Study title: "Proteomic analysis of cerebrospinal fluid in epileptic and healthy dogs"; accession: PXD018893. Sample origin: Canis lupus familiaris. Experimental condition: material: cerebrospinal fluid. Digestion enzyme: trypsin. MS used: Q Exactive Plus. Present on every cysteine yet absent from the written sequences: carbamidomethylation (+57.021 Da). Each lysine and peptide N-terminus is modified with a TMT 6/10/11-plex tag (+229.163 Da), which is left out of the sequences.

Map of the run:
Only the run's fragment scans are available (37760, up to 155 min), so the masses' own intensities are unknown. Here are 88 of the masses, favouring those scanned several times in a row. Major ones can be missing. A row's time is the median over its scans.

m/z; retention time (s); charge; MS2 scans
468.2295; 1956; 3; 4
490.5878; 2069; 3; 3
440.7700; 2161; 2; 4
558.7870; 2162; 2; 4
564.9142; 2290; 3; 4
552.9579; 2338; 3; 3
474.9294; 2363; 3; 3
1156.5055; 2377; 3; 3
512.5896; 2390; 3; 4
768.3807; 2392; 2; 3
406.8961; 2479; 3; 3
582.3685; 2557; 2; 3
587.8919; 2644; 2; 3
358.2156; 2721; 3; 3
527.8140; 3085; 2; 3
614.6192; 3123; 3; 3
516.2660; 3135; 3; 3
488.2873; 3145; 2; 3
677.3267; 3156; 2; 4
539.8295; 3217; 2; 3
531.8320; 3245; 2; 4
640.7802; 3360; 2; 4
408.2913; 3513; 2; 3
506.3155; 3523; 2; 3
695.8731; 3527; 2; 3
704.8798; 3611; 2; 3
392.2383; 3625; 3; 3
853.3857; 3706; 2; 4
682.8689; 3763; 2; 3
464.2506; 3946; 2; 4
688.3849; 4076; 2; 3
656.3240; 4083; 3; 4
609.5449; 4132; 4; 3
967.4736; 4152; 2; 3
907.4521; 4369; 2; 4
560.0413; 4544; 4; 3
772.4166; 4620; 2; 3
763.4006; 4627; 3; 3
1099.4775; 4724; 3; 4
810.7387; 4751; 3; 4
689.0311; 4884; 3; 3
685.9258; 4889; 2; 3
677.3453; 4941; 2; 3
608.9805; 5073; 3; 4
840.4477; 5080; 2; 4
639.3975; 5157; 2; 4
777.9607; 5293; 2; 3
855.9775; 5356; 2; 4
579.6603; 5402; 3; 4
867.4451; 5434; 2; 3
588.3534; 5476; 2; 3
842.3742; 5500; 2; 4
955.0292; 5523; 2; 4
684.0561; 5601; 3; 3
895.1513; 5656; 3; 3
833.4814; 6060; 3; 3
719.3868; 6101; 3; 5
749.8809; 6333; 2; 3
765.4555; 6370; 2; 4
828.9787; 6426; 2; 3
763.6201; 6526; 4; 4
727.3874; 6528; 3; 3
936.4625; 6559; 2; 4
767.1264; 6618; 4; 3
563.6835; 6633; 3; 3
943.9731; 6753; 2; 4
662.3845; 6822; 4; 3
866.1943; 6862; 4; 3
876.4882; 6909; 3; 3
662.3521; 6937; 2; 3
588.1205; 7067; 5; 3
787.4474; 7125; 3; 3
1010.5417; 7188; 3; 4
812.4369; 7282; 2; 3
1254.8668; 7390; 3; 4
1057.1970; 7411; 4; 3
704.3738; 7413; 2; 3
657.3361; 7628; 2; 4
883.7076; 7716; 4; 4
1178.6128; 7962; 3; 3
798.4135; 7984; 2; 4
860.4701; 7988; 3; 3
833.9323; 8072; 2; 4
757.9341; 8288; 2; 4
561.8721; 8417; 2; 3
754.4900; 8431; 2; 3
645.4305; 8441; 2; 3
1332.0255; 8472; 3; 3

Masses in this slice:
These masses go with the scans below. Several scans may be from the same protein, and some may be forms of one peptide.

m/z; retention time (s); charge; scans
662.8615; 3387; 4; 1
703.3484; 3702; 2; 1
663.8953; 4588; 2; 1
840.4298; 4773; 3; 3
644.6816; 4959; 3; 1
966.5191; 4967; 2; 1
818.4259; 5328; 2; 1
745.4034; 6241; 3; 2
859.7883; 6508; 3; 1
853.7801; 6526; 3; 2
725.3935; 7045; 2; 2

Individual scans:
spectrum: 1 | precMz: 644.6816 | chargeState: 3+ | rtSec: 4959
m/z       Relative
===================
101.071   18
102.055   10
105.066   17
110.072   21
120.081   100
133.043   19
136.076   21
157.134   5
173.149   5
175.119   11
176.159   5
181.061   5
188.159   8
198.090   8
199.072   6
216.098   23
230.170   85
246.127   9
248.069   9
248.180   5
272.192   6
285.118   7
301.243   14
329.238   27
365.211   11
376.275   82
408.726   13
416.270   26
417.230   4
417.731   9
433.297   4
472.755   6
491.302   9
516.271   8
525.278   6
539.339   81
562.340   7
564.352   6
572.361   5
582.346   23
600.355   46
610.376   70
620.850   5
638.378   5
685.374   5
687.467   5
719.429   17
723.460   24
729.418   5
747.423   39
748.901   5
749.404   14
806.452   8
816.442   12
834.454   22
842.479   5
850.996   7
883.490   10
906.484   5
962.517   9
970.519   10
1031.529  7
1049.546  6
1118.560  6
Fragment matches: 101.07 -> immonium Q | 120.08 -> immonium F | 133.04 -> immonium C(cam) | 136.08 -> immonium Y | 216.10 -> internal SQ | 230.17 -> tag ion | 248.07 -> internal SC | 301.24 -> a1 | 329.24 -> b1 | 376.28 -> y1 | 416.27 -> b2 | 539.34 -> y2 | 572.36 -> a4 | 582.35 -> b4-H2O | 600.36 -> b4 | 610.38 -> y3 | 719.43 -> a5 | 723.46 -> y4 | 729.42 -> b5-H2O | 747.42 -> b5 | 816.44 -> b6-H2O | 834.45 -> b6 | 883.49 -> y5 | 962.52 -> b7 | 970.52 -> y6 | 1031.53 -> b8-H2O | 1049.55 -> b8
Possible identities:
1. VSPSFSQSCLAYK	0.99

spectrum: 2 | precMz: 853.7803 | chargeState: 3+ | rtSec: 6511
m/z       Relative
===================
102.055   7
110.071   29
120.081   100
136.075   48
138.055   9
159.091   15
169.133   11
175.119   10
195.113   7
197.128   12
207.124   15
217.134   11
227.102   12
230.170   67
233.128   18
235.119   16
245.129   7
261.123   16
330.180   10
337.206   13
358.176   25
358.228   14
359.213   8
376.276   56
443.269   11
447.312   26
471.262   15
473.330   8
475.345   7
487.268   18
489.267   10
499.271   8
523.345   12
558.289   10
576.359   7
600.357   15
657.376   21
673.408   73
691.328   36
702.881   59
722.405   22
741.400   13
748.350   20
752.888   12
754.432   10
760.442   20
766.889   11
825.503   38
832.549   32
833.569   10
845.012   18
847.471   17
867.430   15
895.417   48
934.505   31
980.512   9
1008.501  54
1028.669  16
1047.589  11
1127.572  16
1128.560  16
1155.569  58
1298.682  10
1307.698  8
Fragment matches: 102.06 -> immonium E | 120.08 -> immonium F | 136.08 -> immonium Y | 195.11 -> internal PP | 217.13 -> internal FP-CO | 227.10 -> internal PE | 230.17 -> tag ion | 233.13 -> internal PY-CO | 245.13 -> internal FP | 261.12 -> internal PY | 337.21 -> y4 2+ | 358.18 -> internal PPY | 358.23 -> b1 | 376.28 -> y1 | 447.31 -> y2 | 471.26 -> b2-H2O | 489.27 -> b2 | 558.29 -> b3-H2O | 576.36 -> y3 | 673.41 -> y4 | 691.33 -> b4 | 702.88 -> y11 2+ | 748.35 -> b5 | 760.44 -> y5 | 847.47 -> y6 | 895.42 -> b6 | 934.51 -> y7 | 980.51 -> a7 | 1008.50 -> b7 | 1047.59 -> y8 | 1127.57 -> a8 | 1155.57 -> b8 | 1307.70 -> y10
Possible identities:
1. QMSN(deam)GFLFPPYLSSSPEAK	0.99

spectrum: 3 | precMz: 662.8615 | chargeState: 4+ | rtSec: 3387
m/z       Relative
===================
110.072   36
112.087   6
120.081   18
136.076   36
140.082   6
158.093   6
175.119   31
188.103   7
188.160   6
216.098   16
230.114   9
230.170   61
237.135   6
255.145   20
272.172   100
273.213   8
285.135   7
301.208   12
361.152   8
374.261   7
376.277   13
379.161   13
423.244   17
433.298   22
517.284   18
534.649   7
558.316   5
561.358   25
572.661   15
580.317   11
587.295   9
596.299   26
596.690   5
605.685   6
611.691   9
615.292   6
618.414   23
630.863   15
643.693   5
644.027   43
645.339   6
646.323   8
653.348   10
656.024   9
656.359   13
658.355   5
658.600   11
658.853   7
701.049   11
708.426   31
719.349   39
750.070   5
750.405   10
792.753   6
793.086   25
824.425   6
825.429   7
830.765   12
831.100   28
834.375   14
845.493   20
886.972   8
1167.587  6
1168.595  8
Fragment matches: 112.09 -> immonium R-NH3 | 120.08 -> immonium F | 158.09 -> y1-NH3 | 175.12 -> y1 | 230.17 -> tag ion | 255.15 -> y2-NH3 | 272.17 -> y2 | 534.65 -> b8 3+ | 558.32 -> b6 2+ | 572.66 -> b9 3+ | 605.69 -> b10 3+ | 644.03 -> b11 3+ | 658.36 -> prec-H2O 4+ | 658.60 -> prec-NH3 4+ | 658.85 -> prec-NH3 4+ isotope | 701.05 -> b13 3+ | 719.35 -> y6 | 750.07 -> b14 3+ | 750.41 -> b14 3+ isotope | 793.09 -> b15 3+ | 824.43 -> y12 2+ | 825.43 -> b16 3+ | 834.38 -> y7
Possible identities:
1. GNKNENKENVN(deam)GNFEPR	0.60

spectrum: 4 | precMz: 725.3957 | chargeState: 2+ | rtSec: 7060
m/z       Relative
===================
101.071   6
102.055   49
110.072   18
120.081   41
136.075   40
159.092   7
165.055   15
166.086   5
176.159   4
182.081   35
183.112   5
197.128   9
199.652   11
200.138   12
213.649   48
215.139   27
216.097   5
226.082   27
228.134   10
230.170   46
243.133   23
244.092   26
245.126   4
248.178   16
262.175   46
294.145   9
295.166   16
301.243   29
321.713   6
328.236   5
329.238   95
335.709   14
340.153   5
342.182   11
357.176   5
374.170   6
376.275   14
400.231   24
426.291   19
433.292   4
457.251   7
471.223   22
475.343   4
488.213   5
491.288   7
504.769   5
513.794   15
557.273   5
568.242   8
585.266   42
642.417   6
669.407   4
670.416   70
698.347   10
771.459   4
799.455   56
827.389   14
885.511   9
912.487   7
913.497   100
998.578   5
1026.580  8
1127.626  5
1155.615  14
Fragment matches: 102.06 -> immonium E | 120.08 -> immonium F | 136.08 -> immonium Y | 182.08 -> y1 | 200.14 -> internal NI-CO | 215.14 -> internal IE-CO | 216.10 -> internal EN-CO | 226.08 -> internal EN-H2O | 228.13 -> internal NI | 230.17 -> tag ion | 243.13 -> internal IE | 244.09 -> internal EN | 245.13 -> internal PF | 295.17 -> y2 | 301.24 -> a1 | 329.24 -> b1 | 342.18 -> internal PPF | 357.18 -> internal ENI | 374.17 -> internal PFE | 426.29 -> b2 | 471.22 -> internal PPFE | 488.21 -> internal PFEN | 585.27 -> internal PPFEN | 642.42 -> a4 | 670.42 -> b4 | 698.35 -> internal PPFENI | 771.46 -> a5 | 799.46 -> b5 | 913.50 -> b6 | 1026.58 -> b7 | 1127.63 -> a8 | 1155.62 -> b8
Possible identities:
1. VPPFENIELY	0.99

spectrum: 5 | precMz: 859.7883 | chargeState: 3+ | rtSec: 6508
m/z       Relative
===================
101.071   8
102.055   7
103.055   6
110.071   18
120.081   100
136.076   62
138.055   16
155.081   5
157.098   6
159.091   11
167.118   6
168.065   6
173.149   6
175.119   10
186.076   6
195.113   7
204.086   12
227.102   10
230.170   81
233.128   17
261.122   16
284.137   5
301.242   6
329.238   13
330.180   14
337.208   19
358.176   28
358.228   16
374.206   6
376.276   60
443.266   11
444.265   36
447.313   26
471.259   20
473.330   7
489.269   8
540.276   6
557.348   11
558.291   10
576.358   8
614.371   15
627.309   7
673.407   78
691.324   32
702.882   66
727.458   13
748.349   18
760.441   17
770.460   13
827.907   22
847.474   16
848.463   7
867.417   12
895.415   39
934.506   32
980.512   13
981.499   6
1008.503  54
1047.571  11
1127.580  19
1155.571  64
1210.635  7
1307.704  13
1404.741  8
Fragment matches: 101.07 -> immonium Q | 102.06 -> immonium E | 120.08 -> immonium F | 136.08 -> immonium Y | 167.12 -> internal PP-CO | 195.11 -> internal PP | 227.10 -> internal PE | 230.17 -> tag ion | 233.13 -> internal PY-CO | 261.12 -> internal PY | 337.21 -> y4 2+ | 358.18 -> internal PPY | 358.23 -> b1 | 374.21 -> internal PYL | 376.28 -> y1 | 447.31 -> y2 | 471.26 -> internal PPYL | 558.29 -> internal PPYLS | 576.36 -> y3 | 673.41 -> y4 | 702.88 -> y11 2+ | 760.44 -> y5 | 847.47 -> y6 | 934.51 -> y7 | 1307.70 -> y10 | 1404.74 -> y11
Possible identities:
1. QM(ox)SNGFLFPPYLSSSPEAK as its M+3 isotope	0.55
2. QMSNGFLFP(ox)PYLSSSPEAK as its M+3 isotope	0.40
Same sequence; the site is what is uncertain.

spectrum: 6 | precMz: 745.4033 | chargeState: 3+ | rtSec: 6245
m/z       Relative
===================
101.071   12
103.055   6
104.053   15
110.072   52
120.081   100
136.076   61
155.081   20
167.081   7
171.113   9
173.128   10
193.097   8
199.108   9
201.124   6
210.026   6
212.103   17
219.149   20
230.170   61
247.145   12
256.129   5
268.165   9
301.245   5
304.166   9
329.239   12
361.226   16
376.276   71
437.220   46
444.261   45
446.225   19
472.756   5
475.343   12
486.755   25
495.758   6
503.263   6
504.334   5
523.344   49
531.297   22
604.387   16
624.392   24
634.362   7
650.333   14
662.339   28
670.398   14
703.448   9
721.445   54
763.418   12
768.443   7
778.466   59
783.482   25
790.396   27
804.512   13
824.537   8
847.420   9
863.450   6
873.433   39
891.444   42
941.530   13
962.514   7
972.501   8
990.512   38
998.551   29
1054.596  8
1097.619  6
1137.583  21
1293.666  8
Fragment matches: 101.07 -> immonium Q | 104.05 -> immonium M | 120.08 -> immonium F | 136.08 -> immonium Y | 155.08 -> internal GP | 171.11 -> internal PT-CO | 173.13 -> internal TV-CO | 199.11 -> internal PT | 201.12 -> internal TV | 219.15 -> internal VF-CO | 230.17 -> tag ion | 247.15 -> internal VF | 256.13 -> internal GPT | 301.25 -> a1 | 304.17 -> internal FVG | 329.24 -> b1 | 361.23 -> y4 2+ | 376.28 -> y1 | 444.26 -> b2 | 523.34 -> y2 | 531.30 -> b3 | 624.39 -> y3 | 662.34 -> b4 | 721.45 -> y4 | 778.47 -> y5 | 790.40 -> b5 | 863.45 -> a6 | 873.43 -> b6-H2O | 891.44 -> b6 | 941.53 -> y6 | 962.51 -> a7 | 972.50 -> b7-H2O | 990.51 -> b7 | 998.55 -> y7 | 1097.62 -> y8 | 1137.58 -> b8 | 1293.67 -> b10
Possible identities:
1. VN(deam)SMQTVFVGYGPTFK	0.99

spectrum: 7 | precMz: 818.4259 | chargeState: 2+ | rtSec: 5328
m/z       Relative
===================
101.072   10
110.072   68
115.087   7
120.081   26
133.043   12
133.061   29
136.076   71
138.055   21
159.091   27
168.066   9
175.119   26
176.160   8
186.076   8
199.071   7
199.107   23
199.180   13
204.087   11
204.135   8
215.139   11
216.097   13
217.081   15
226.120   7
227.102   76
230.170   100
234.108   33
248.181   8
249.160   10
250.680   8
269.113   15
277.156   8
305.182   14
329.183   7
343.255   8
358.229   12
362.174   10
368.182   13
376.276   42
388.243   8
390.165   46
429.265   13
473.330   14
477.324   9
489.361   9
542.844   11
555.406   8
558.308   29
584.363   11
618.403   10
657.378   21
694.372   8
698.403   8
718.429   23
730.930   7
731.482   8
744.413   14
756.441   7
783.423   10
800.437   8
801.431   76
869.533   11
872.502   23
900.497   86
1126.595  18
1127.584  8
Fragment matches: 101.07 -> immonium Q | 133.06 -> y1 | 136.08 -> immonium Y | 216.10 -> y2-H2O | 217.08 -> y2-NH3 | 230.17 -> tag ion | 234.11 -> y2 | 329.18 -> y3-H2O | 358.23 -> b1 | 390.17 -> internal PEY | 429.27 -> b2 | 558.31 -> b3 | 657.38 -> b4 | 744.41 -> b5 | 783.42 -> b6-H2O | 801.43 -> b6 | 872.50 -> a7 | 900.50 -> b7 | 1126.60 -> b9
Possible identities:
1. QAEVSGVPEYLTN	0.99

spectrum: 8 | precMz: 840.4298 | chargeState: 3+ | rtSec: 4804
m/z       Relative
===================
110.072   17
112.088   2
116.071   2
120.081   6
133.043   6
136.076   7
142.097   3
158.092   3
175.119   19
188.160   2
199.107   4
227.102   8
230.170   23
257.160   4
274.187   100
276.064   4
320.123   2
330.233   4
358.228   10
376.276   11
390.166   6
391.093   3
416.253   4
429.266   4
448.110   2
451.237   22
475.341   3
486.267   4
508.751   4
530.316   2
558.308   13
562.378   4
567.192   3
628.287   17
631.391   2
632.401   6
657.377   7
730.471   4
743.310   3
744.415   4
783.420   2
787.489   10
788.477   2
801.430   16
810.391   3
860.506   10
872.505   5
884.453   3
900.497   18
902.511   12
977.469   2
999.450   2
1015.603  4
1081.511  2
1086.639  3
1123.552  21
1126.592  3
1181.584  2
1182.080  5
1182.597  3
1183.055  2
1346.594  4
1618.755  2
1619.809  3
Against scan 7, this peptide measures about 883.43 Da heavier. Recurring here: scan 7's b1, b2, b3, b4, b5, b6, b7 and b9.
Fragment matches: 112.09 -> immonium R-NH3 | 133.04 -> immonium C(cam) | 136.08 -> immonium Y | 158.09 -> y1-NH3 | 175.12 -> y1 | 199.11 -> internal PE-CO | 227.10 -> internal PE | 230.17 -> tag ion | 257.16 -> y2-NH3 | 274.19 -> y2 | 276.06 -> internal N(deam)C | 330.23 -> a1 | 358.23 -> b1 | 390.17 -> internal PEY | 429.27 -> b2 | 451.24 -> y7 2+ | 486.27 -> y4 | 508.75 -> y8 2+ | 530.32 -> a3 | 558.31 -> b3 | 657.38 -> b4 | 744.42 -> b5 | 783.42 -> b6-H2O | 801.43 -> b6 | 810.39 -> y13 2+ | 872.51 -> a7 | 900.50 -> b7 | 1123.55 -> b18 2+ | 1126.59 -> b9
Possible identities:
1. QAEVSGVPEYLTN(deam)CVRPDVR	0.99

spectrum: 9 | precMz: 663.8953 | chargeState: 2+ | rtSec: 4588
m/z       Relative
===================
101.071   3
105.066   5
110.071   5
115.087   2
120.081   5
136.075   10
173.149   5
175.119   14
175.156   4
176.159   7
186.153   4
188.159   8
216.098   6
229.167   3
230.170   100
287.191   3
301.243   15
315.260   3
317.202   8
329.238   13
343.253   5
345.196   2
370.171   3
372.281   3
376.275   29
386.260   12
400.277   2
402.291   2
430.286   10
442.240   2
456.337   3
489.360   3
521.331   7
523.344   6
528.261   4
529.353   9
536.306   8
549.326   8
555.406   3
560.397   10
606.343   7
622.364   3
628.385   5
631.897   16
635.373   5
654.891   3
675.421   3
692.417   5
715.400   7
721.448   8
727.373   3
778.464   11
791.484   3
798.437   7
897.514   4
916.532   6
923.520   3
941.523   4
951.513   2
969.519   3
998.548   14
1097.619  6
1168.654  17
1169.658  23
Compared with scan 6, this peptide measures about 907.41 Da lighter. Shared peaks include that scan's b1, y1, y2, y4, y5, y6 and y7. Moved by the same mass: scan 6's b10 to 386.26 (b2 here).
Fragment matches: 120.08 -> immonium F | 136.08 -> immonium Y | 230.17 -> tag ion | 301.24 -> a1 | 329.24 -> b1 | 376.28 -> y1 | 386.26 -> b2 | 521.33 -> a3 | 523.34 -> y2 | 549.33 -> b3 | 606.34 -> b4 | 654.89 -> prec-H2O 2+ | 721.45 -> y4 | 778.46 -> y5 | 923.52 -> y6-H2O | 941.52 -> y6 | 951.51 -> b7 | 998.55 -> y7
Possible identities:
1. VGYGPTFK	0.99

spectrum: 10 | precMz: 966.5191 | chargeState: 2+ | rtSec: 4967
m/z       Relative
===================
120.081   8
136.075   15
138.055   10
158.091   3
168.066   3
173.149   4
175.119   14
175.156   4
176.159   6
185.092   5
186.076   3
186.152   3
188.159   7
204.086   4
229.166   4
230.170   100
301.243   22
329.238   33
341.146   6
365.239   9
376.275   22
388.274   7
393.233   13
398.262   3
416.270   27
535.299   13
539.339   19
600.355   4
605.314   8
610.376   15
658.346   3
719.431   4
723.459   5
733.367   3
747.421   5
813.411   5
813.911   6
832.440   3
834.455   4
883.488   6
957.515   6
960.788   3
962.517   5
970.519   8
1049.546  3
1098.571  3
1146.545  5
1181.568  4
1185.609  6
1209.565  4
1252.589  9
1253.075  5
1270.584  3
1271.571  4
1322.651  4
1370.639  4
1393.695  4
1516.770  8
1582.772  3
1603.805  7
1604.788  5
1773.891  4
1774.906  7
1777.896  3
The same neutral mass as scan 1, at another charge and at about the same time. The peaks in common include scan 1's b7, b8, y1, y2, y3, y4, y5 and y6.
Fragment matches: 120.08 -> immonium F | 136.08 -> immonium Y | 185.09 -> internal SP | 230.17 -> tag ion | 301.24 -> a1 | 329.24 -> b1 | 376.28 -> y1 | 388.27 -> a2 | 398.26 -> b2-H2O | 416.27 -> b2 | 539.34 -> y2 | 600.36 -> b4 | 610.38 -> y3 | 719.43 -> a5 | 723.46 -> y4 | 747.42 -> b5 | 834.46 -> b6 | 883.49 -> y5 | 957.52 -> prec-H2O 2+ | 962.52 -> b7 | 970.52 -> y6 | 1049.55 -> b8 | 1098.57 -> y7 | 1185.61 -> y8 | 1209.57 -> b9 | 1322.65 -> b10 | 1393.70 -> b11 | 1516.77 -> y11 | 1603.81 -> y12
Possible identities:
1. VSPSFSQSCLAYK	0.99

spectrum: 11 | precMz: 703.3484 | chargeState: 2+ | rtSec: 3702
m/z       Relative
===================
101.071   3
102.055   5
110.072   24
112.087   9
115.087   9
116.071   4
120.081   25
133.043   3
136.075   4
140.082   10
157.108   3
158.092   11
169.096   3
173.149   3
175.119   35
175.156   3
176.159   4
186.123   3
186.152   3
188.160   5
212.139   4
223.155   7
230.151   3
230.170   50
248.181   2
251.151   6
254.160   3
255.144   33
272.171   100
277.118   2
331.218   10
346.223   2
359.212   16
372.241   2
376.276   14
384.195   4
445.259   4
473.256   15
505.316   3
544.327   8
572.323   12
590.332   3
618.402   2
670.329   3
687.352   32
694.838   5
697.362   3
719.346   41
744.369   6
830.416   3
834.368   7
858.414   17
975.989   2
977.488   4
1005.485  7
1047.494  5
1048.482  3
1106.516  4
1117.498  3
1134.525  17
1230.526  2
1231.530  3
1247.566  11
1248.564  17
Fragment matches: 102.06 -> immonium E | 112.09 -> immonium R-NH3 | 120.08 -> immonium F | 157.11 -> y1-H2O | 158.09 -> y1-NH3 | 175.12 -> y1 | 230.17 -> tag ion | 254.16 -> y2-H2O | 255.14 -> y2-NH3 | 272.17 -> y2 | 277.12 -> internal FE | 331.22 -> a1 | 359.21 -> b1 | 445.26 -> a2 | 473.26 -> b2 | 544.33 -> a3 | 572.32 -> b3 | 670.33 -> b4-NH3 | 687.35 -> b4 | 694.84 -> prec-NH3 2+ | 719.35 -> y6 | 744.37 -> b5 | 830.42 -> a6 | 834.37 -> y7 | 858.41 -> b6 | 977.49 -> a7 | 1005.49 -> b7 | 1117.50 -> b8-NH3 | 1134.53 -> b8
Possible identities:
1. ENVN(deam)GNFEPR	0.99

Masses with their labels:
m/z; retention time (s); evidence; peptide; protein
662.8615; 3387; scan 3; GNKNENKENVN(deam)GNFEPR (uncertain); ENPP2, if the peptide is right
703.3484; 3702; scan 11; ENVN(deam)GNFEPR; ENPP2
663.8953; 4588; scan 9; VGYGPTFK; ENPP2
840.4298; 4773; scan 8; QAEVSGVPEYLTN(deam)CVRPDVR; ENPP2
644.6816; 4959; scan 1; VSPSFSQSCLAYK; ENPP2
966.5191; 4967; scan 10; VSPSFSQSCLAYK; ENPP2
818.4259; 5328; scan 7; QAEVSGVPEYLTN; ENPP2
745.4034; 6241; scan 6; VN(deam)SMQTVFVGYGPTFK; ENPP2
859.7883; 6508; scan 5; QM(ox)SNGFLFPPYLSSSPEAK as its M+3 isotope (site uncertain); ENPP2
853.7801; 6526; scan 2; QMSN(deam)GFLFPPYLSSSPEAK; ENPP2
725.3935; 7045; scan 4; VPPFENIELY; ENPP2

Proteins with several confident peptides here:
- Scans 1, 2, 4, 5, 6, 7, 8, 9, 10 and 11: 8 peptides of Autotaxin (ENPP2, A0A8C0MLE8). These scans cover residues 576-591, 596-605, 703-712, 759-791 and 795-813 of its 983 residues. Scan 3 may belong here too.